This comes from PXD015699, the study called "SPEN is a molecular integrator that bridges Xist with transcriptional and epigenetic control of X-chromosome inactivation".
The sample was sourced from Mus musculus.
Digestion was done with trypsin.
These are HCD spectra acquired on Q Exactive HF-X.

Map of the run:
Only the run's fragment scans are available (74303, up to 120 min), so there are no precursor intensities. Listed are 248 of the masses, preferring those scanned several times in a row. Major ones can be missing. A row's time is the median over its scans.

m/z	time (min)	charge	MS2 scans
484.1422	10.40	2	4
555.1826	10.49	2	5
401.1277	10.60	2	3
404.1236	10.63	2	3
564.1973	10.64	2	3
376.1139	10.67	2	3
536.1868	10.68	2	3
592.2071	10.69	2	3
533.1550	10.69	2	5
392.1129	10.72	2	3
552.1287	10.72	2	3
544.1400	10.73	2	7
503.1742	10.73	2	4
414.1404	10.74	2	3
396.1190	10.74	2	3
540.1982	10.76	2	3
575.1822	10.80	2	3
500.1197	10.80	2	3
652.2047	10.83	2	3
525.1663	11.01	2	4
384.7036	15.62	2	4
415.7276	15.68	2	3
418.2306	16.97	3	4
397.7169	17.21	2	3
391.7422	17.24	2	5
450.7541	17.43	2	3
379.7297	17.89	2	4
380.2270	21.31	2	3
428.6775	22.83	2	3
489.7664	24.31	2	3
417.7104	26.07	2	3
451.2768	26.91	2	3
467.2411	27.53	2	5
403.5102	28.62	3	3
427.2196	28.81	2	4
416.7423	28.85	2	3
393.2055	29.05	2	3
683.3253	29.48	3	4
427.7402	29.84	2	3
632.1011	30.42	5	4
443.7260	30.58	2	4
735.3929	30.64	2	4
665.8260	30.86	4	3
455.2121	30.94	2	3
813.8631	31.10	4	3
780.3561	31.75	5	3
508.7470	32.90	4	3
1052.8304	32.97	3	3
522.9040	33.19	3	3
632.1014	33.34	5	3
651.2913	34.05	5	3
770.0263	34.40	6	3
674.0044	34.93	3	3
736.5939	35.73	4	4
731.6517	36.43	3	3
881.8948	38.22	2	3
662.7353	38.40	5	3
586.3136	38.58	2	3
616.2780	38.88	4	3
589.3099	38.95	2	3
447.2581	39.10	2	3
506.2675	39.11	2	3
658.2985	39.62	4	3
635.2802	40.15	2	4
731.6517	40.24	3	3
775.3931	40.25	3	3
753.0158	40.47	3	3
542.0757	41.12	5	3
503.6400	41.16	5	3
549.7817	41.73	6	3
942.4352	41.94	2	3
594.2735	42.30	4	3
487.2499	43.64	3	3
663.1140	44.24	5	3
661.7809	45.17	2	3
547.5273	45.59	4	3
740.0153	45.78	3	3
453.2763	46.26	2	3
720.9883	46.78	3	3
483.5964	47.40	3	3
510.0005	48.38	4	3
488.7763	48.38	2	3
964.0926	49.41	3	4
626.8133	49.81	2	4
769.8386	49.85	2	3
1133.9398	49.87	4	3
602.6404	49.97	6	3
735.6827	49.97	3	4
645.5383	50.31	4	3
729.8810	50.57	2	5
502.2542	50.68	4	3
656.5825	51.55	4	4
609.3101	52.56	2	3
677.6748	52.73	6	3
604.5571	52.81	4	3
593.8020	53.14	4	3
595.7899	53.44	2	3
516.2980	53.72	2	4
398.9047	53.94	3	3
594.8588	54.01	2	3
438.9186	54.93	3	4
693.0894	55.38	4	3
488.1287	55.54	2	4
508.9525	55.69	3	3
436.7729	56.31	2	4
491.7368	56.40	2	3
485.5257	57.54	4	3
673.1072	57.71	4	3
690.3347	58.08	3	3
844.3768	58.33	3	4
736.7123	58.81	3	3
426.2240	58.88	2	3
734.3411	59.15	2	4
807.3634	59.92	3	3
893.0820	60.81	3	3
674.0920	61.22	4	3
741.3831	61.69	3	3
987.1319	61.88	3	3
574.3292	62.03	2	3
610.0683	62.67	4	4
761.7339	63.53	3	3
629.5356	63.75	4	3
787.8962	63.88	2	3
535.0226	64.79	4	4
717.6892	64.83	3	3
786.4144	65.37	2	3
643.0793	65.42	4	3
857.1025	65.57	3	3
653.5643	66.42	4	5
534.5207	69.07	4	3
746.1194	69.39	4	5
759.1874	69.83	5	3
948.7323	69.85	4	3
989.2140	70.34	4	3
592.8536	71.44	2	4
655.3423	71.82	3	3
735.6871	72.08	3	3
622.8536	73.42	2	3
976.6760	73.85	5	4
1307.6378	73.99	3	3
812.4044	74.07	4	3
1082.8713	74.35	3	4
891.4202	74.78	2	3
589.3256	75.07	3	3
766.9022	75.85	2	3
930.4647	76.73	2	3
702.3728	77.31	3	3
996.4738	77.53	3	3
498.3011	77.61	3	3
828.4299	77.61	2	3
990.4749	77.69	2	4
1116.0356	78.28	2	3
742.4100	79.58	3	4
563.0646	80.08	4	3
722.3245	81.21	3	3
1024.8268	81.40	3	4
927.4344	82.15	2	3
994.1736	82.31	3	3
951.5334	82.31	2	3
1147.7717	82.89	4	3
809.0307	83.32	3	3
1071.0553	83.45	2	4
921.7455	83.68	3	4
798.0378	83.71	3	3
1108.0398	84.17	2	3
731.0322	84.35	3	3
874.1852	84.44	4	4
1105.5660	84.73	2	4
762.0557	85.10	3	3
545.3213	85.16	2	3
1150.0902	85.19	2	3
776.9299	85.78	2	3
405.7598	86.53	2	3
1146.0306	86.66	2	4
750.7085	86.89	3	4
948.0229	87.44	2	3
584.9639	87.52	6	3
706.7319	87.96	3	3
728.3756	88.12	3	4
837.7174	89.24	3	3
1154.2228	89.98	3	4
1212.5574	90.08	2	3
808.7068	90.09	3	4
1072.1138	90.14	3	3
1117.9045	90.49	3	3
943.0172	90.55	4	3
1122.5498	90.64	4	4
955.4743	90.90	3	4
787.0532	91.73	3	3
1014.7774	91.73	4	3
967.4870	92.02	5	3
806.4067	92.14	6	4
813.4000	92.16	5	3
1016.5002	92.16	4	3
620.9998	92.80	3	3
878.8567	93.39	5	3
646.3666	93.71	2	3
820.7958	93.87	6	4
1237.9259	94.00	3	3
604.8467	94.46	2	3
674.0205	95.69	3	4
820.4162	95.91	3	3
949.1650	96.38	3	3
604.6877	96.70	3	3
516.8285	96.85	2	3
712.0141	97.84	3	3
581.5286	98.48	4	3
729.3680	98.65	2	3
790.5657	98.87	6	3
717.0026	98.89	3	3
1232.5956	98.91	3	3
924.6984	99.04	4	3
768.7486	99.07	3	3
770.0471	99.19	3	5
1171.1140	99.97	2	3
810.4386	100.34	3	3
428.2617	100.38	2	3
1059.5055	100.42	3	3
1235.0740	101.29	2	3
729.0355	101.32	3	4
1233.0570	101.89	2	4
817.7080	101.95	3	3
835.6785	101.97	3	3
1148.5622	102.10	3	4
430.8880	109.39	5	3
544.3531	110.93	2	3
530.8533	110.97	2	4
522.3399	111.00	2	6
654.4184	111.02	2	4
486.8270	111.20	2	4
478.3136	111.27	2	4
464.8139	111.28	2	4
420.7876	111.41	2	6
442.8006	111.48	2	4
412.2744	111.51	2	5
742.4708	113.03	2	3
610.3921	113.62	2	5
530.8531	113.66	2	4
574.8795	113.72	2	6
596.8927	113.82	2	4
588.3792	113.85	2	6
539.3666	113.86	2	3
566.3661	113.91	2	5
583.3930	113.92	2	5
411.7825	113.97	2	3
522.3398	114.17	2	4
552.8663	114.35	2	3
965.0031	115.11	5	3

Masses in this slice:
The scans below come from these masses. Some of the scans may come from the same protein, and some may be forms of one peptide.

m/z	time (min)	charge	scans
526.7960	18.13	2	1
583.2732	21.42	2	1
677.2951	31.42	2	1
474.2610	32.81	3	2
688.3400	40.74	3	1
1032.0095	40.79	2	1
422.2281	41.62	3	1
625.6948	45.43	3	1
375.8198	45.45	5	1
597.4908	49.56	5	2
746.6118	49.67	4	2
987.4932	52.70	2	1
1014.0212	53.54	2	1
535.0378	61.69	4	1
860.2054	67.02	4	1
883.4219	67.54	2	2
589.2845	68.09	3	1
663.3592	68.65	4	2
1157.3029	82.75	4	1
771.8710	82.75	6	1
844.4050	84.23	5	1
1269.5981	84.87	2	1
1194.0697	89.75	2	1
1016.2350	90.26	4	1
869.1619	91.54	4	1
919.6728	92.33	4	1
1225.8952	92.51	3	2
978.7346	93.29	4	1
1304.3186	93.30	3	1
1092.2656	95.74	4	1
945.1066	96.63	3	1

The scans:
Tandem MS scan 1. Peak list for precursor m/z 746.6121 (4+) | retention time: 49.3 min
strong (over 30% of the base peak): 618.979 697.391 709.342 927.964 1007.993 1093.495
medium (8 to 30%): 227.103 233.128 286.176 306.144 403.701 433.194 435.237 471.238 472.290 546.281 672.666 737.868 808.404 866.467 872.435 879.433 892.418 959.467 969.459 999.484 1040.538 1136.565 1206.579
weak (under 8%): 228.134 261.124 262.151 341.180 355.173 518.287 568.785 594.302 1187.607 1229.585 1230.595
Annotated peaks: b6 2+ (355.173); b7 2+ (403.701); b4 (433.194); a5 (518.287); b5 (546.281); b6 (709.342); y12 2+ (808.404); y13 2+ (872.435); y15 2+ (959.467); b8 (969.459); y16-NH3 2+ (999.484); y16 2+ (1007.993)
ID: ASHHIYPYPSSQEDEEWLRPVMRR
Match confidence: high
From: SWI/SNF complex subunit SMARCC1 (Smarcc1, P97496)

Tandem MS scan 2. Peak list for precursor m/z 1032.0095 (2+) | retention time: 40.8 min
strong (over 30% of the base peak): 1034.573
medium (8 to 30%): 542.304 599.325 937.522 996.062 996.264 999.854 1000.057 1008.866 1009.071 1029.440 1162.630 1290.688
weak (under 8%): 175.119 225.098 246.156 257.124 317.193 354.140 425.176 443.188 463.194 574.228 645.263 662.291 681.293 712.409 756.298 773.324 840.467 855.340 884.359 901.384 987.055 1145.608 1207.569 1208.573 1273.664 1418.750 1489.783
Annotated peaks: y1 (175.119); y2 (246.156); int(QQ) (257.124); y3 (317.193); y6 (542.304); b6 (574.228); y7 (599.325); b7 (645.263); y8 (712.409); b8-NH3 (756.298); b8 (773.324); y9 (840.467); b9-NH3 (884.359); b9 (901.384); y10 (937.522); b10 (1029.440); y11 (1034.573); y12-NH3 (1145.608); y12 (1162.630); y13-NH3 (1273.664); y13 (1290.688); y14 (1418.750); y15 (1489.783)
ID: MAEGGQAQQQPPQLGPGAAAR
Match confidence: very high
From: RNA binding protein fox-1 homolog 2 (Rbfox2, Q8BP71)

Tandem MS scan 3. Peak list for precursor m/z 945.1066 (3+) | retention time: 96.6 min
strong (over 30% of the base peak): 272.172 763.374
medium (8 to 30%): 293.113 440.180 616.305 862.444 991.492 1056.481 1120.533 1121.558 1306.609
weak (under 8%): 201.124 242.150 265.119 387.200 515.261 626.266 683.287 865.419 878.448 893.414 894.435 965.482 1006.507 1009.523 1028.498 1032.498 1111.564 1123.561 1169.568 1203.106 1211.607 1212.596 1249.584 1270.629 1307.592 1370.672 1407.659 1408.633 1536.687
Annotated peaks: int(IQ) (242.150); a2 (265.119); y2 (272.172); b2 (293.113); y3 (387.200); b3 (440.180); y4 (515.261); y5 (616.305); b4 (626.266); b5 (683.287); y6 (763.374); y7 (862.444); b7 (893.414); y8 (991.492); a8 (1028.498); b8 (1056.481); y9 (1120.533); b9 (1169.568); y10 (1249.584); y11 (1306.609); y12 (1407.659); b11-H2O (1408.633); y13 (1536.687)
ID: YEFWGPLYIQETGEEEVFTQDPR
Match confidence: very high
From: Zinc finger and SCAN domain-containing protein 21 (Zscan21, Q07231)

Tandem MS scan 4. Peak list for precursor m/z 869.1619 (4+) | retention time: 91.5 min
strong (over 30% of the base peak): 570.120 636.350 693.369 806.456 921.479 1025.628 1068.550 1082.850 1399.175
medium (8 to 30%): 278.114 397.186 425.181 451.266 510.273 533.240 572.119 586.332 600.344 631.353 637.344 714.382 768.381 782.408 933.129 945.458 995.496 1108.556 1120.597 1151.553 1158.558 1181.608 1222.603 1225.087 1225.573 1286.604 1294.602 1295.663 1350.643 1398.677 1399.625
Annotated peaks: b3 (278.114); a4 (397.186); b4 (425.181); y3 (451.266); y5 (636.350); y6 (693.369); y7 (806.456); y8 (921.479); y9 (1068.550); b10 (1158.558); b11 (1286.604); y11 (1295.663)
ID: GYGFIEYEKAQSSQDAVSSMNLFDLGGQYLR
Match confidence: high
From: Poly(U)-binding-splicing factor PUF60 (Puf60, Q3UEB3)

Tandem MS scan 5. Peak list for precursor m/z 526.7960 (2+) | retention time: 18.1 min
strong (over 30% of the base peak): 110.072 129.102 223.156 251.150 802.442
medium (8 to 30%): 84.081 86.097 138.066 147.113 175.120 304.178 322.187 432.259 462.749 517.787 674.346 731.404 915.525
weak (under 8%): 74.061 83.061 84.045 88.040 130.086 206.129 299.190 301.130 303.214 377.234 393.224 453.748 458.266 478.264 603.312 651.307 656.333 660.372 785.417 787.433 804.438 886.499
Annotated peaks: E-H2O immonium (84.045); K-NH3 immonium (84.081); L/I immonium (86.097); H immonium (110.072); y1-H2O (129.102); y1-NH3 (130.086); y1 (147.113); a2 (223.156); b2 (251.150); y2 (303.214); b3-H2O (304.178); b3 (322.187); b4 (393.224); y3 (432.259); b8 2+ (453.748); y8 2+ (458.266); parent-H2O 2+ (517.787); y5 (660.372); y6 (731.404); y7-NH3 (785.417); y7 (802.442); y8 (915.525)
ID: HLAAVEERK
Match confidence: very high
From: SWI/SNF complex subunit SMARCC1 (Smarcc1, P97496) (or a close relative)

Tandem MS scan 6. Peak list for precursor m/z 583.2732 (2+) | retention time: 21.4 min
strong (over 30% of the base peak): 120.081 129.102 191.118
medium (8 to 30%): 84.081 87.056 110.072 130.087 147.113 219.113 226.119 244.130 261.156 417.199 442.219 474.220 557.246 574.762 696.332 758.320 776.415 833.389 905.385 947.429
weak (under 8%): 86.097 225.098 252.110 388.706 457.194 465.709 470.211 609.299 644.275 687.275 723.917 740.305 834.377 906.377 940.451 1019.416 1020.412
Annotated peaks: K-NH3 immonium (84.081); N immonium (87.056); H immonium (110.072); F immonium (120.081); y1-H2O (129.102); y1-NH3 (130.087); y1 (147.113); a2 (191.118); b2 (219.113); int(HS) (225.098); y2-NH3 (244.130); int(NH) (252.110); y2 (261.156); y7 2+ (417.199); a4 (442.219); y8-NH3 2+ (465.709); b4 (470.211); y8 2+ (474.220); b5 (557.246); parent-NH3 2+ (574.762); y5 (609.299); b6 (644.275); y6 (696.332); b7-H2O (740.305); b7 (758.320); y7 (833.389); b8 (905.385); y8 (947.429)
ID: AFNHSSNFNK
Match confidence: very high
From: Zinc finger and SCAN domain-containing protein 21 (Zscan21, Q07231)

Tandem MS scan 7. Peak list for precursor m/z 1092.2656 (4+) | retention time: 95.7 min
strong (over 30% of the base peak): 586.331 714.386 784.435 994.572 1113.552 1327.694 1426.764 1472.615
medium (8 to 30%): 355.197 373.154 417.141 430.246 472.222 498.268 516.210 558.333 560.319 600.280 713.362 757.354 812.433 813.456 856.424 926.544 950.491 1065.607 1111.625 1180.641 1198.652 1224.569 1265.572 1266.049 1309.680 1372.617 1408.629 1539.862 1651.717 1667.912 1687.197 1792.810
Annotated peaks: int(PEK) (355.197); y3 (430.246); y4 (558.333); b5 (560.319); y6 (784.435); b8 (950.491); y8 (994.572); y9 (1065.607); b9 (1113.552); y10 (1180.641); b21 2+ (1265.572); y11 (1309.680); b23 2+ (1372.617)
ID: [Gln->pyro-Glu]-QVLVHWGFYPDSYDTWVHSNDVDAEIEDAPIPEKPWK
Match confidence: high
From: SWI/SNF complex subunit SMARCC1 (Smarcc1, P97496)

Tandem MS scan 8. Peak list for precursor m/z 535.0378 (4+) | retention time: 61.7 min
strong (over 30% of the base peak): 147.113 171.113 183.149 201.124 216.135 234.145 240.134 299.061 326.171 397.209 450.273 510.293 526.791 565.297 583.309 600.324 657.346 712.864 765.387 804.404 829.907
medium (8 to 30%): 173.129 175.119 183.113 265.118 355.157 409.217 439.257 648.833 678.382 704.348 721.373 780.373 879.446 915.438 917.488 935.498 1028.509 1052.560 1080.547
Annotated peaks: y1 (147.113); int(GL) (171.113); y2-H2O (216.135); y2 (234.145); b2-H2O (240.134); int(PID) (326.171); y3 (397.209); int(PIDL) (439.257); b4-H2O (450.273); y4 (510.293); y9 2+ (526.791); b5-H2O (565.297); b5 (583.309); y10 2+ (600.324); y11-NH3 2+ (648.833); y11 2+ (657.346); b6-H2O (678.382); y12-NH3 2+ (712.864); y12 2+ (721.373)
ID: EKPIDLQNFGLRTDIYSK
Match confidence: very high
From: SWI/SNF complex subunit SMARCC1 (Smarcc1, P97496)

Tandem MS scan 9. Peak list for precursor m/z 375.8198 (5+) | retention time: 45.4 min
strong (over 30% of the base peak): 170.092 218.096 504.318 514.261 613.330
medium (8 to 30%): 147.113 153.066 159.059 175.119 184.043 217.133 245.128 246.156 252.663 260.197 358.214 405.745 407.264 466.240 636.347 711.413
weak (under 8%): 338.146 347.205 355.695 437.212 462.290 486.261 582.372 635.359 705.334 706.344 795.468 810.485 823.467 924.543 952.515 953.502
Annotated peaks: y1 (147.113); int(EAH) (338.146); y6-H2O 2+ (347.205); b6 2+ (355.695); y7 2+ (405.745); int(VEAH) (437.212); y8 2+ (462.290); b4 (514.261); y5 (582.372); b5 (613.330); y6 (711.413); a7 (795.468); y7 (810.485); b7 (823.467); b8 (952.515)
ID: VREEVPLELVEAHVKK
Match confidence: very high
From: SWI/SNF complex subunit SMARCC1 (Smarcc1, P97496)

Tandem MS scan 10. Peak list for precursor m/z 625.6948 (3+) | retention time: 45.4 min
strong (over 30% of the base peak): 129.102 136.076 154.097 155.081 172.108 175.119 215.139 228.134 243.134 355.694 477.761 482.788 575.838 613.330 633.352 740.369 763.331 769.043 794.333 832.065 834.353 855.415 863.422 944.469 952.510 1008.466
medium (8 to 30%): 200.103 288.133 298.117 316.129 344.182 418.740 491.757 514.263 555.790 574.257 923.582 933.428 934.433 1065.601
The same neutral mass as scan 9, at another charge and at about the same time. Recurring here: scan 9's b4, b5, b6 2+ and b8.
Annotated peaks: y1-H2O (129.102); b6 2+ (355.694); b4 (514.263); b5 (613.330); y8 (923.582); b8 (952.510); b9 (1065.601)
ID: VREEVPLELVEAHVKK
Match confidence: high
From: SWI/SNF complex subunit SMARCC1 (Smarcc1, P97496)

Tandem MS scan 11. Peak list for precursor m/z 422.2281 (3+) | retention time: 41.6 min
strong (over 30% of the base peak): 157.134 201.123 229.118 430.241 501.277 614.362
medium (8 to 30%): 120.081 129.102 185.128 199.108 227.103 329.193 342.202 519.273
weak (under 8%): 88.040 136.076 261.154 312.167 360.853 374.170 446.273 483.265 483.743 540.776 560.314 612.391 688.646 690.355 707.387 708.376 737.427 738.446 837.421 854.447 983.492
Annotated peaks: F immonium (120.081); y1-H2O (129.102); a2 (157.134); b2 (185.128); y2 (261.154); y9 3+ (360.853); y4 (446.273); y8-NH3 2+ (483.743); y9 2+ (540.776); y5 (560.314); y6-NH3 (690.355); y6 (707.387); y7-NH3 (837.421); y7 (854.447); y8 (983.492)
ID: ALPEFFNGKNK
Match confidence: very high
From: SWI/SNF complex subunit SMARCC1 (Smarcc1, P97496) (or a close relative)
Probably mixed in: DLLATGPR, 2+, precursor 421.74. Ions: b2 (229.118); y3 (329.193); b3 (342.202); y4 (430.241); y5 (501.277); y6 (614.362)

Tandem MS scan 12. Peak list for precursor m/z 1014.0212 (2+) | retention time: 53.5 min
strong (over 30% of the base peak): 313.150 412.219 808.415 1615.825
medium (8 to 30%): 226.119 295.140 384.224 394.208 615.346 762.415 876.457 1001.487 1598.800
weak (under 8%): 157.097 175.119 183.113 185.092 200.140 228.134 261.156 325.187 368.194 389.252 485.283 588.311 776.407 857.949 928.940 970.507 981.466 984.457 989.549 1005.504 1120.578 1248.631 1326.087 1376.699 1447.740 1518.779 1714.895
Annotated peaks: a2 (157.097); b2 (185.092); int(QV-CO) (200.140); int(PQ) (226.119); int(QV) (228.134); y2 (261.156); b3-H2O (295.140); b3 (313.150); int(PQV) (325.187); int(PAAQ) (368.194); a4 (384.224); y3 (389.252); b4-H2O (394.208); b4 (412.219); y5 (615.346); y6 (762.415); y14 2+ (808.415); y15 2+ (857.949); y7 (876.457); y17 2+ (970.507); y8 (989.549); parent-NH3 2+ (1005.504); y9 (1120.578); y10 (1248.631); y11 (1376.699); y12 (1447.740); y13 (1518.779); y14-NH3 (1598.800); y14 (1615.825); y15 (1714.895)
ID: SPQVPAAQQMLNFPEKNK
Match confidence: very high
From: SWI/SNF complex subunit SMARCC1 (Smarcc1, P97496)

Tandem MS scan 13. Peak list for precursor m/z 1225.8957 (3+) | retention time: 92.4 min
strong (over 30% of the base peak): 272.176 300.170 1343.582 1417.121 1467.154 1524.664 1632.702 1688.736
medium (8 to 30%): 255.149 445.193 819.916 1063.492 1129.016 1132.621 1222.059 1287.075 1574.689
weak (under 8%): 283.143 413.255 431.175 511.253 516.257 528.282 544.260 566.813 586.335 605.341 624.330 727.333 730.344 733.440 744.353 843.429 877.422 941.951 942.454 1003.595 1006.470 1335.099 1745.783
Annotated peaks: a2 (272.176); b2 (300.170); b3 (413.255); int(DTDV) (431.175); int(LDTD) (445.193); b4 (528.282); y9 2+ (566.813); y5 (605.341); y10 2+ (624.330); y6 (733.440); b6 (744.353); y13 2+ (819.916); b7 (843.429); y14 2+ (877.422); y15 2+ (941.951); y15 2+ 13C (942.454); y8 (1003.595); y16 2+ (1006.470); y17 2+ (1063.492); y18 2+ (1129.016); y9 (1132.621); y19 2+ (1222.059); y21-NH3 2+ (1335.099); y21 2+ (1343.582); y22 2+ (1417.121); y25 2+ (1574.689); y27 2+ (1688.736)
ID: WILDTDVFNEWMNEEDYEVDENRKPVSFR
Match confidence: very high
From: SWI/SNF complex subunit SMARCC1 (Smarcc1, P97496)

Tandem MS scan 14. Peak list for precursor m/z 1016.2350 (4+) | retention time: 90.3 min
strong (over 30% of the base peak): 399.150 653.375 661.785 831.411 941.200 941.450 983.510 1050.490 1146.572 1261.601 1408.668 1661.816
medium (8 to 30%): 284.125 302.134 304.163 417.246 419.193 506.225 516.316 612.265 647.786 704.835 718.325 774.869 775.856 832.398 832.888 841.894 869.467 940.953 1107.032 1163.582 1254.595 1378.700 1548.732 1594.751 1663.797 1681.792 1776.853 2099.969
Annotated peaks: b3-H2O (284.125); b3 (302.134); y2 (304.163); int(DPGE) (399.150); y3 (417.246); int(PSYA) (419.193); int(PSYAS) (506.225); y4 (516.316); int(PGEDNV) (612.265); y5 (653.375); y11 2+ (704.835); y13-H2O 2+ (832.398); y13-NH3 2+ (832.888); y7 (869.467); y32 4+ (940.953); y32 4+ 13C (941.200); y32 4+ 13C2 (941.450); y8 (983.510); y17 2+ (1050.490); y18 2+ (1107.032); y9 (1146.572); y19 2+ (1163.582); y10 (1261.601); y11 (1408.668); y12 (1594.751); y13 (1681.792); y17 (2099.969)
ID: SVDPGEDNVTEQTNHIIIPSYASWFDYNCIHVIER
Match confidence: high
From: SWI/SNF complex subunit SMARCC1 (Smarcc1, P97496)

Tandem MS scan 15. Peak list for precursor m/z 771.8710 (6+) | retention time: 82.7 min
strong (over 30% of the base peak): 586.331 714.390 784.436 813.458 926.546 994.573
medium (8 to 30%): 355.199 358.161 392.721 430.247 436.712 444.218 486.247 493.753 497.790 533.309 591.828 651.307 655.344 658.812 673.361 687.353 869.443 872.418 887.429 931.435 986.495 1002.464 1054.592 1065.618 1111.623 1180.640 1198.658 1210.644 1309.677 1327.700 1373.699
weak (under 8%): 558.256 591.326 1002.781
Against scan 7, this peptide measures about 260.15 Da heavier. The peaks in common include that scan's y3, y6, y8, y9, y10 and y11. Moved by the same mass: that scan's b8 to 1210.644 (b10 here), b9 to 1373.699 (b11 here).
Annotated peaks: b9 3+ (355.199); int(IED) (358.161); y6 2+ (392.721); y3 (430.247); y8 2+ (497.790); y9 2+ (533.309); y11 2+ (655.344); b11 2+ (687.353); y6 (784.436); y15 2+ (869.443); y8 (994.573); y9 (1065.618); y10 (1180.640); b10 (1210.644); y11 (1309.677); b11 (1373.699)
ID: DKQVLVHWGFYPDSYDTWVHSNDVDAEIEDAPIPEKPWK
Match confidence: high
From: SWI/SNF complex subunit SMARCC1 (Smarcc1, P97496)

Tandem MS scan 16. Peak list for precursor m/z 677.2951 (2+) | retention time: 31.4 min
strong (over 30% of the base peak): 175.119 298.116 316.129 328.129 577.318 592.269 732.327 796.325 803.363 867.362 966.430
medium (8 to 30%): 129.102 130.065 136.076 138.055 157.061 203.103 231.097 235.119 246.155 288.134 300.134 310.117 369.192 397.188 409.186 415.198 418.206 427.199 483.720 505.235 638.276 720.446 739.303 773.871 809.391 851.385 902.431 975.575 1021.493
Annotated peaks: no ion series assigned
ID: no peptide assigned

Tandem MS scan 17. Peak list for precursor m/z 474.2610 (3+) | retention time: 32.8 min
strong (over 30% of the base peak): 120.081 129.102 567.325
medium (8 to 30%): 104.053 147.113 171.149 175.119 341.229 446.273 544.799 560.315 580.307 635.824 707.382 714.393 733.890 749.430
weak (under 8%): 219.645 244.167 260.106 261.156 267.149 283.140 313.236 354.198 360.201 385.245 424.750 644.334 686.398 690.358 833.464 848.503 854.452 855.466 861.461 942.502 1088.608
Against scan 11, this peptide measures about 156.10 Da heavier. The peaks in common include scan 11's y2, y4, y5, y6 and y7. Moved by the same mass: that scan's b2 to 341.229 (b3 here).
Annotated peaks: F immonium (120.081); y1-H2O (129.102); y1 (147.113); b4 2+ (219.645); y2 (261.156); a3 (313.236); b3 (341.229); y6 2+ (354.198); y4 (446.273); y5 (560.315); b5 (567.325); a6 (686.398); y6-NH3 (690.358); y6 (707.382); b6 (714.393); a7 (833.464); y7 (854.452); b7 (861.461)
ID: RALPEFFNGKNK
Match confidence: very high
From: SWI/SNF complex subunit SMARCC1 (Smarcc1, P97496) (or a close relative)

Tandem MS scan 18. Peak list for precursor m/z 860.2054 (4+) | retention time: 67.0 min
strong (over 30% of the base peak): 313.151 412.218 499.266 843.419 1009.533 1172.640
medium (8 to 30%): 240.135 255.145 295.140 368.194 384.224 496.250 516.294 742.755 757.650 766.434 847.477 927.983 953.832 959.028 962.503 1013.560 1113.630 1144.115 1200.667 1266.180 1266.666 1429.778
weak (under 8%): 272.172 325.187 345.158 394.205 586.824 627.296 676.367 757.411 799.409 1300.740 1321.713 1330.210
Annotated peaks: int(PAA) (240.135); b3-H2O (295.140); b3 (313.151); int(PQV) (325.187); int(PAAQ) (368.194); a4 (384.224); b4-H2O (394.205); b4 (412.218); int(PAAQQ) (496.250); y10 2+ (586.824); int(PAAQQM) (627.296); y7 (847.477); y8 (962.503); y26 3+ (1009.533); y17 2+ (1013.560); y19 2+ (1144.115); y10 (1172.640); y20 2+ (1200.667); y21 2+ (1266.180); y11 (1300.740); y22 2+ (1330.210); y12 (1429.778)
ID: SPQVPAAQQMLNFPEKNKEKPIDLQNFGLR
Match confidence: high
From: SWI/SNF complex subunit SMARCC1 (Smarcc1, P97496)

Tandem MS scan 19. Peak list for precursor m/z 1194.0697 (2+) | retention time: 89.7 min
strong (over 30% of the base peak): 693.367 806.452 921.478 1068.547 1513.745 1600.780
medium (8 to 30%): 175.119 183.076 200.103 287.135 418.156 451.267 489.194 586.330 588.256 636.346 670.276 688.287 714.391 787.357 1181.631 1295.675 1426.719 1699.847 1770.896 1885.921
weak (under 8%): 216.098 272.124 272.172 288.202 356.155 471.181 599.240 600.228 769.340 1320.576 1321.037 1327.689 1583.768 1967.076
Compared with scan 4, the neutral mass is about 1086.49 Da lighter. The peaks in common include scan 4's y3, y5, y6, y7, y8, y9 and y11.
Annotated peaks: y1 (175.119); b2-NH3 (183.076); b2 (200.103); int(QS) (216.098); b3 (287.135); y2 (288.202); b4-H2O (356.155); int(SSQD) (418.156); y3 (451.267); b6-H2O (599.240); b6-NH3 (600.228); y5 (636.346); b7-H2O (670.276); b7 (688.287); y6 (693.367); b8 (787.357); y7 (806.452); y8 (921.478); y9 (1068.547); y10 (1181.631); y11 (1295.675); y12 (1426.719); y13 (1513.745); y14 (1600.780); y15 (1699.847); y16 (1770.896); y17 (1885.921)
ID: AQSSQDAVSSMNLFDLGGQYLR
Match confidence: very high
From: Poly(U)-binding-splicing factor PUF60 (Puf60, Q3UEB3)

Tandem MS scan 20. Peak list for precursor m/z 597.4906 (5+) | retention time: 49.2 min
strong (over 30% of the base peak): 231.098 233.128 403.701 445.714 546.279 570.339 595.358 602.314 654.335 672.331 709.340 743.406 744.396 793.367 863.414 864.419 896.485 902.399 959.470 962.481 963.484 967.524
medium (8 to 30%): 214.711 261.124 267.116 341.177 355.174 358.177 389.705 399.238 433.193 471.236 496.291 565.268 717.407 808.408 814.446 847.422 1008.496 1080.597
Same neutral mass as scan 1, in a different charge state and at about the same time. Shared peaks include that scan's b4, b5, b6, b6 2+, b7 2+, y12 2+ and y15 2+.
Annotated peaks: b6 2+ (355.174); int(PYP) (358.177); y6-NH3 2+ (399.238); b7 2+ (403.701); b4 (433.193); b5 (546.279); y16 3+ (672.331); b6 (709.340); y12 2+ (808.408); y13-H2O 2+ (863.414); y15 2+ (959.470)
ID: ASHHIYPYPSSQEDEEWLRPVMRR
Match confidence: high
From: SWI/SNF complex subunit SMARCC1 (Smarcc1, P97496)
Probably mixed in: RLEPVVSDAIYDSKAPNASNLK, 4+, precursor 597.57. Ions: b4 (496.291); b5 (595.358); y7 (743.406); y8 (814.446); b8 (896.485); b9 (967.524)

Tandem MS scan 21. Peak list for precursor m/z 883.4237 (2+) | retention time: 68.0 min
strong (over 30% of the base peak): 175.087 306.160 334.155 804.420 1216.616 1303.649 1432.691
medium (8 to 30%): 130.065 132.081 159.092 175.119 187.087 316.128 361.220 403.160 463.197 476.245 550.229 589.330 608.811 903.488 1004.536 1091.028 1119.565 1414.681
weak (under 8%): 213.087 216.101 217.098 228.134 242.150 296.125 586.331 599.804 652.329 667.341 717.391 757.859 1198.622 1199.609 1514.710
Annotated peaks: W immonium (159.092); y1 (175.119); int(PD) (213.087); int(QL) (242.150); a2 (306.160); int(WE) (316.128); b2 (334.155); y3 (361.220); int(WES) (403.160); b3 (463.197); y4 (476.245); b4 (550.229); y5 (589.330); y11-H2O 2+ (599.804); y11 2+ (608.811); y12 2+ (652.329); y6 (717.391); y7 (804.420); y8 (903.488); y9 (1004.536); y10 (1119.565); y11 (1216.616); y12 (1303.649); y13-H2O (1414.681); y13 (1432.691)
ID: FWESPDTVSQLDSVR
Match confidence: very high
From: SWI/SNF complex subunit SMARCC1 (Smarcc1, P97496)

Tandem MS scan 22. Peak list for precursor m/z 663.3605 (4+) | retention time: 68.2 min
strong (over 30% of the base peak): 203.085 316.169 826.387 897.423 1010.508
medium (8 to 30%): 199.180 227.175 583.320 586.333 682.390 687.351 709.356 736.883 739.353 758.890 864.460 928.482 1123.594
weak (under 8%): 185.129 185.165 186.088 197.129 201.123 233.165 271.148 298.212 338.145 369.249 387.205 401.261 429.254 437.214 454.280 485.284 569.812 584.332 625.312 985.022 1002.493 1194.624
Annotated peaks: y4 (454.280); y5 (583.320); y6 (682.390); b12 2+ (709.356); b13 2+ (758.890); b16 2+ (928.482); b17 2+ (985.022); b21-NH3 2+ (1194.624)
ID: AALEEFSRVREEVPLELVEAHVK
Match confidence: high
From: SWI/SNF complex subunit SMARCC1 (Smarcc1, P97496)
Probably mixed in: MALLASNSCFIR, 2+, precursor 663.34. Ions: b2 (203.085); b3 (316.169); b4 (429.254); y5 (625.312); y6 (739.353); y7 (826.387); y8 (897.423); y9 (1010.508); y10 (1123.594)

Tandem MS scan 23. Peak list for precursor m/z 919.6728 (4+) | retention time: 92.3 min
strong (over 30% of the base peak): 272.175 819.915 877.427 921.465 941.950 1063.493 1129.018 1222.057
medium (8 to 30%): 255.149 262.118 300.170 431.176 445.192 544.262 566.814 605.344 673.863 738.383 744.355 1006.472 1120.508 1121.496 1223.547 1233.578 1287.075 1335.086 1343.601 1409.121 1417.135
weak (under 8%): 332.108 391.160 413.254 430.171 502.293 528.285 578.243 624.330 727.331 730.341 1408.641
The same neutral mass as scan 13, in a different charge state and at about the same time. The peaks in common include scan 13's y14 2+, y15 2+, y16 2+, y17 2+, y18 2+, y19 2+, y21 2+ and y22 2+.
Annotated peaks: int(FN) (262.118); a2 (272.175); b2 (300.170); int(DTD) (332.108); int(FNE) (391.160); b3 (413.254); int(NEW) (430.171); int(DTDV) (431.176); int(LDTD) (445.192); y8 2+ (502.293); b4 (528.285); y9 2+ (566.814); y5 (605.344); y10 2+ (624.330); y11 2+ (673.863); y12 2+ (738.383); b6 (744.355); y13 2+ (819.915); y14 2+ (877.427); y15 2+ (941.950); y16 2+ (1006.472); y17 2+ (1063.493); y18-NH3 2+ (1120.508); y18 2+ (1129.018); y19 2+ (1222.057); b10 (1233.578); y21-NH3 2+ (1335.086); y21 2+ (1343.601); y22 2+ (1417.135)
ID: WILDTDVFNEWMNEEDYEVDENRKPVSFR
Match confidence: very high
From: SWI/SNF complex subunit SMARCC1 (Smarcc1, P97496)

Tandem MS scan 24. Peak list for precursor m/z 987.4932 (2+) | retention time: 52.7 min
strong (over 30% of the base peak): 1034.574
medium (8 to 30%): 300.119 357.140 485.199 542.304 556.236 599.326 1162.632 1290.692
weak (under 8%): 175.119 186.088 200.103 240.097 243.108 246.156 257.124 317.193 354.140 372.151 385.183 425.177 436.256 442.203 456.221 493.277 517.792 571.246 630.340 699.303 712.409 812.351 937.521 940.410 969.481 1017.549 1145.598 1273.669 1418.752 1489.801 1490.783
Relative to scan 2, this peptide measures about 89.03 Da lighter. Shared peaks include scan 2's y6, y7, y8, y10, y11, y12, y13 and y14. Moved by the same mass: that scan's b6 to 485.199 (b5 here), b7 to 556.236 (b6 here), b9 to 812.351 (b8 here), b10 to 940.410 (b9 here).
Annotated peaks: y1 (175.119); int(GQ) (186.088); int(QA) (200.103); int(GGQ) (243.108); y2 (246.156); int(QQ) (257.124); b3 (300.119); y3 (317.193); b4 (357.140); int(EGGQ) (372.151); int(QQQ) (385.183); int(PPQL) (436.256); int(QAQQ) (456.221); b5 (485.199); int(PPQLG) (493.277); y11 2+ (517.792); y6 (542.304); b6 (556.236); y7 (599.326); y8 (712.409); b8 (812.351); y10 (937.521); b9 (940.410); y11-NH3 (1017.549); y11 (1034.574); y12-NH3 (1145.598); y12 (1162.632); y13-NH3 (1273.669); y13 (1290.692); y14 (1418.752)
ID: [Acetyl]-AEGGQAQQQPPQLGPGAAAR
Match confidence: very high
From: RNA binding protein fox-1 homolog 2 (Rbfox2, Q8BP71)

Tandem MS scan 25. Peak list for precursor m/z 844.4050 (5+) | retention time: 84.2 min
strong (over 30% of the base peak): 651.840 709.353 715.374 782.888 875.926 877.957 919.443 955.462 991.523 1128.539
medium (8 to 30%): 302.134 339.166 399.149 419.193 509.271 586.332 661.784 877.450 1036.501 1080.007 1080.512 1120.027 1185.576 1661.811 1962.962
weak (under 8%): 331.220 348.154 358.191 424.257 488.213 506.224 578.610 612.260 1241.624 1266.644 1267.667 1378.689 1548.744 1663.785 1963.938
Against scan 14, this peptide measures about 156.08 Da heavier. Recurring here: scan 14's b3. Moved by the same mass, divided by the ion's charge: scan 14's y11 2+ to 782.888 (y12 2+ here), y17 2+ to 1128.539 (y18 2+ here), y19 2+ to 1241.624 (y20 2+ here).
Annotated peaks: b3 (302.134); y2 (331.220); int(PSY) (348.154); int(DPGE) (399.149); int(PSYA) (419.193); int(PSYAS) (506.224); int(PGEDNV) (612.260); y10 2+ (651.840); y11 2+ (709.353); y12 2+ (782.888); y13 2+ (875.926); y14 2+ (919.443); y16 2+ (1036.501); y17 2+ (1080.007); y17 2+ 13C (1080.512); y18-NH3 2+ (1120.027); y18 2+ (1128.539); y20 2+ (1241.624); b18 (1962.962)
ID: SVDPGEDNVTEQTNHIIIPSYASWFDYNCIHVIERR
Match confidence: high
From: SWI/SNF complex subunit SMARCC1 (Smarcc1, P97496)

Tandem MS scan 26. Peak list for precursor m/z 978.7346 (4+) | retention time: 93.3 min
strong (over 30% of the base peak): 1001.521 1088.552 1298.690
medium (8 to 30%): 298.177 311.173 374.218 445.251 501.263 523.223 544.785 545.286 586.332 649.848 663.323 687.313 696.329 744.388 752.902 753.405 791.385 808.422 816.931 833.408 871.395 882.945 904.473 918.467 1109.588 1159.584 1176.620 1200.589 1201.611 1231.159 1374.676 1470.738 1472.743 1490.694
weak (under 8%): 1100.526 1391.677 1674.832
Annotated peaks: int(PLS) (298.177); y3 (374.218); y4 (445.251); y9 2+ (501.263); y10 2+ (544.785); y10 2+ 13C (545.286); y12 2+ (649.848); y6 (663.323); b13-NH3 2+ (744.388); b13 2+ (752.902); b13 2+ 13C (753.405); y7 (791.385); b14-H2O 2+ (808.422); b15 2+ (882.945); y8 (904.473); b16 2+ (918.467); y9 (1001.521); y10 (1088.552); b10-NH3 (1159.584); b10 (1176.620); y12 (1298.690); b12-NH3 (1374.676); b12 (1391.677); y14 (1470.738); y16 (1674.832)
ID: QTIAHQQQQLTNLQ[Deamidated]MAAVTMGFGDPLSPLQSMAAQR
Match confidence: low
Other contenders: QTIAHQQQQLTN[Deamidated]LQMAAVTMGFGDPLSPLQSMAAQR (very low)
From: Poly(U)-binding-splicing factor PUF60 (Puf60, Q3UEB3), if the peptide is right

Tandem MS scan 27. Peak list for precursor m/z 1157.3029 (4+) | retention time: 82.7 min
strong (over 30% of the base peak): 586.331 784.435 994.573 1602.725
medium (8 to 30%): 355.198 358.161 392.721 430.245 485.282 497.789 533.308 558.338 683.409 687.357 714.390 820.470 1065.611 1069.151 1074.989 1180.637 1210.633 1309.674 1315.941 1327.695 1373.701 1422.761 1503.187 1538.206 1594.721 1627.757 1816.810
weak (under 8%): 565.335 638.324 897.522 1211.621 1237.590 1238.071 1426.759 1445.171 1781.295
The same neutral mass as scan 15, at another charge and at about the same time. Shared peaks include scan 15's y6, y6 2+, y8, y8 2+, y9, y9 2+, y10 and y11.
Annotated peaks: b9 3+ (355.198); int(IED) (358.161); y6 2+ (392.721); y3 (430.245); y8 2+ (497.789); y9 2+ (533.308); y4 (558.338); int(PIPEK) (565.335); b6 (683.409); b11 2+ (687.357); y6 (784.435); b7 (820.470); y7 (897.522); y8 (994.573); y9 (1065.611); y10 (1180.637); b10 (1210.633); b20 2+ (1237.590); y11 (1309.674); b11 (1373.701); y12 (1422.761); b24 2+ (1445.171); b26 2+ (1538.206); b27 2+ (1602.725); b30 2+ (1781.295); b31 2+ (1816.810)
ID: DKQVLVHWGFYPDSYDTWVHSNDVDAEIEDAPIPEKPWK
Match confidence: high
From: SWI/SNF complex subunit SMARCC1 (Smarcc1, P97496)

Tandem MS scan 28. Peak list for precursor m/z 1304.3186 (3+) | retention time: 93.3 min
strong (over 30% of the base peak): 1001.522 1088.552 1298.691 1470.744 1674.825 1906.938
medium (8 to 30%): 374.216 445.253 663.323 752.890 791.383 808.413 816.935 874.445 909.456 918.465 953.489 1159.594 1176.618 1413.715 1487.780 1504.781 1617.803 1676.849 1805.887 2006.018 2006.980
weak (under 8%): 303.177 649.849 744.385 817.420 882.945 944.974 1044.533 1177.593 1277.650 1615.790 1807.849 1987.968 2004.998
Annotated peaks: y2 (303.177); y3 (374.216); y4 (445.253); y12 2+ (649.849); y6 (663.323); b13-NH3 2+ (744.385); b13 2+ (752.890); y7 (791.383); b14-NH3 2+ (808.413); b14 2+ (816.935); b16-NH3 2+ (909.456); b17-NH3 2+ (944.974); b17 2+ (953.489); y9 (1001.522); b19-H2O 2+ (1044.533); y10 (1088.552); b10-NH3 (1159.594); b10 (1176.618); b11 (1277.650); y12 (1298.691); y13 (1413.715); y14 (1470.744); b13-NH3 (1487.780); b13 (1504.781); b14-NH3 (1615.790); y15 (1617.803); y16 (1674.825); y17 (1805.887); y18 (1906.938); b18-NH3 (1987.968); b18 (2004.998); y19 (2006.018)
ID: QTIAHQQQQLTNLQMAAVTMGFGDPLSPLQSMAAQR
Match confidence: very high
From: Poly(U)-binding-splicing factor PUF60 (Puf60, Q3UEB3)

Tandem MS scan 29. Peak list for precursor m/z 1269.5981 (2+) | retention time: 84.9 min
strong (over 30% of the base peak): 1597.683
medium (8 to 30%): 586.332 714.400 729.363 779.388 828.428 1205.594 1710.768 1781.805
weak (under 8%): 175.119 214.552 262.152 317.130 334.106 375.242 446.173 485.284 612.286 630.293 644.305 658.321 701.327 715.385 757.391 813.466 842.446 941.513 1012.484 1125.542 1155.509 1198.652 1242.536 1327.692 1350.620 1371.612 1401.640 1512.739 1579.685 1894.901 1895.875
Annotated peaks: y1 (175.119); y2 (262.152); int(GMQ) (317.130); int(DSM) (334.106); y3 (375.242); int(EGMQ) (446.173); b6 (644.305); b7 (757.391); y6 (779.388); b8 (828.428); b9 (941.513); y10 (1155.509); y11 (1242.536); y14-H2O (1579.685); y14 (1597.683); y15 (1710.768); y16 (1781.805); y17 (1894.901)
ID: VVEGMQLALPEESSSSDSMWLSR
Match confidence: very high
From: Cohesin subunit SA-2 (Stag2, O35638)

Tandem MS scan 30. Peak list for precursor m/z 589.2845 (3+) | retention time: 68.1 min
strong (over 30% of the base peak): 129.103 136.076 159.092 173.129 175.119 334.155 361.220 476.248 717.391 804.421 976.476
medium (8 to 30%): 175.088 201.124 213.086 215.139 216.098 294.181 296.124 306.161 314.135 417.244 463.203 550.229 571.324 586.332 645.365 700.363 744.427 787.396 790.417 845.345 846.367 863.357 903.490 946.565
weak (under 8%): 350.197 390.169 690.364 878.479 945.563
The same neutral mass as scan 21, in a different charge state and at about the same time. The peaks in common include scan 21's b3, b4, y1, y3, y4, y6, y7 and y8.
Annotated peaks: W immonium (159.092); int(TV-CO) (173.129); y1 (175.119); int(TV) (201.124); int(PD) (213.086); int(SQ) (216.098); int(ESP-H2O) (296.124); a2 (306.161); int(ESP) (314.135); b2 (334.155); y6-H2O 2+ (350.197); y3 (361.220); b3 (463.203); y4 (476.248); b4 (550.229); y5-H2O (571.324); y6-NH3 (700.363); y6 (717.391); y7-NH3 (787.396); y7 (804.421); b7-H2O (845.345); b7 (863.357); y8 (903.490)
ID: FWESPDTVSQLDSVR
Match confidence: very high
From: SWI/SNF complex subunit SMARCC1 (Smarcc1, P97496)

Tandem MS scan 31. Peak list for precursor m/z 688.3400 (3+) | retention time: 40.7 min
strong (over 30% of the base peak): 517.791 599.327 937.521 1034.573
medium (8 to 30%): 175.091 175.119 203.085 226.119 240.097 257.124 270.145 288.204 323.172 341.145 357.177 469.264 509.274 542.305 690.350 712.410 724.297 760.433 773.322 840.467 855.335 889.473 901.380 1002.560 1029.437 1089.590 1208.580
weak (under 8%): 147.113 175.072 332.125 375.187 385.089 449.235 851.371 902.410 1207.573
The same neutral mass as scan 2, in a different charge state and at about the same time. The peaks in common include that scan's b10, y1, y6, y7, y8, y9, y10 and y11.
Annotated peaks: a2 (175.091); y1 (175.119); b2 (203.085); int(QP) (226.119); int(QQ) (257.124); int(QPP) (323.172); b3 (332.125); y10 2+ (469.264); y11-NH3 2+ (509.274); y11 2+ (517.791); y6 (542.305); y7 (599.327); y8 (712.410); b8 (773.322); y9 (840.467); b9 (901.380); y10 (937.521); b10 (1029.437); y11 (1034.573)
ID: MAEGGQAQQQPPQLGPGAAAR
Match confidence: very high
From: RNA binding protein fox-1 homolog 2 (Rbfox2, Q8BP71)

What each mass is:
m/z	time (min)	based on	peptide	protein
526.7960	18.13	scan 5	HLAAVEERK	Smarcc1 (or a close relative)
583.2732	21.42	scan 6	AFNHSSNFNK	Zscan21
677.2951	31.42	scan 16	unassigned	-
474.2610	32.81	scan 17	RALPEFFNGKNK	Smarcc1 (or a close relative)
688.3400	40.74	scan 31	MAEGGQAQQQPPQLGPGAAAR	Rbfox2
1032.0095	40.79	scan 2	MAEGGQAQQQPPQLGPGAAAR	Rbfox2
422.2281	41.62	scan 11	ALPEFFNGKNK	Smarcc1 (or a close relative)
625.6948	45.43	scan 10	VREEVPLELVEAHVKK	Smarcc1
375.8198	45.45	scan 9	VREEVPLELVEAHVKK	Smarcc1
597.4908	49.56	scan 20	ASHHIYPYPSSQEDEEWLRPVMRR	Smarcc1
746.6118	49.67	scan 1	ASHHIYPYPSSQEDEEWLRPVMRR	Smarcc1
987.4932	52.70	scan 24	[Acetyl]-AEGGQAQQQPPQLGPGAAAR	Rbfox2
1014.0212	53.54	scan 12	SPQVPAAQQMLNFPEKNK	Smarcc1
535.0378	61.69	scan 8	EKPIDLQNFGLRTDIYSK	Smarcc1
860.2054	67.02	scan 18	SPQVPAAQQMLNFPEKNKEKPIDLQNFGLR	Smarcc1
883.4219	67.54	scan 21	FWESPDTVSQLDSVR	Smarcc1
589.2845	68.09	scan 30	FWESPDTVSQLDSVR	Smarcc1
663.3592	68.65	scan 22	AALEEFSRVREEVPLELVEAHVK	Smarcc1
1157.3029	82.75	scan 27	DKQVLVHWGFYPDSYDTWVHSNDVDAEIEDAPIPEKPWK	Smarcc1
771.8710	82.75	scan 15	DKQVLVHWGFYPDSYDTWVHSNDVDAEIEDAPIPEKPWK	Smarcc1
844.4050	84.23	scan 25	SVDPGEDNVTEQTNHIIIPSYASWFDYNCIHVIERR	Smarcc1
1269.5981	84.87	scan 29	VVEGMQLALPEESSSSDSMWLSR	Stag2
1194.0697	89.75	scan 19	AQSSQDAVSSMNLFDLGGQYLR	Puf60
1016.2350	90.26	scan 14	SVDPGEDNVTEQTNHIIIPSYASWFDYNCIHVIER	Smarcc1
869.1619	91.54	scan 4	GYGFIEYEKAQSSQDAVSSMNLFDLGGQYLR	Puf60
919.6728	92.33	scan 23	WILDTDVFNEWMNEEDYEVDENRKPVSFR	Smarcc1
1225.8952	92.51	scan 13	WILDTDVFNEWMNEEDYEVDENRKPVSFR	Smarcc1
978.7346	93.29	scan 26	QTIAHQQQQLTNLQ[Deamidated]MAAVTMGFGDPLSPLQSMAAQR (only a guess)	Puf60, if the peptide is right
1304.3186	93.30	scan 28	QTIAHQQQQLTNLQMAAVTMGFGDPLSPLQSMAAQR	Puf60
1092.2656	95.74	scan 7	[Gln->pyro-Glu]-QVLVHWGFYPDSYDTWVHSNDVDAEIEDAPIPEKPWK	Smarcc1
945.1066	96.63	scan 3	YEFWGPLYIQETGEEEVFTQDPR	Zscan21

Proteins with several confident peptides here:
- Scans 1, 5, 7, 8, 9, 10, 11, 12, 13, 14, 15, 17, 18, 20, 21, 22, 23, 25, 27 and 30: 15 peptides of SWI/SNF complex subunit SMARCC1 (Smarcc1, P97496). These scans cover residues 41-55, 201-263, 268-296, 433-479, 572-607, 716-739 and 882-890 of its 1104 residues. 3 of the peptides could also come from a close relative.
- Scans 2, 24 and 31: 2 peptides of RNA binding protein fox-1 homolog 2 (Rbfox2, Q8BP71). These scans cover residues 1-21 of its 449 residues.
- Scans 3 and 6: 2 peptides of Zinc finger and SCAN domain-containing protein 21 (Zscan21, Q07231). These scans cover residues 249-271 and 506-515 of its 555 residues.
- Scans 4, 19 and 28: 3 peptides of Poly(U)-binding-splicing factor PUF60 (Puf60, Q3UEB3). These scans cover residues 91-126 and 273-303 of its 564 residues. Scan 26 may belong here too.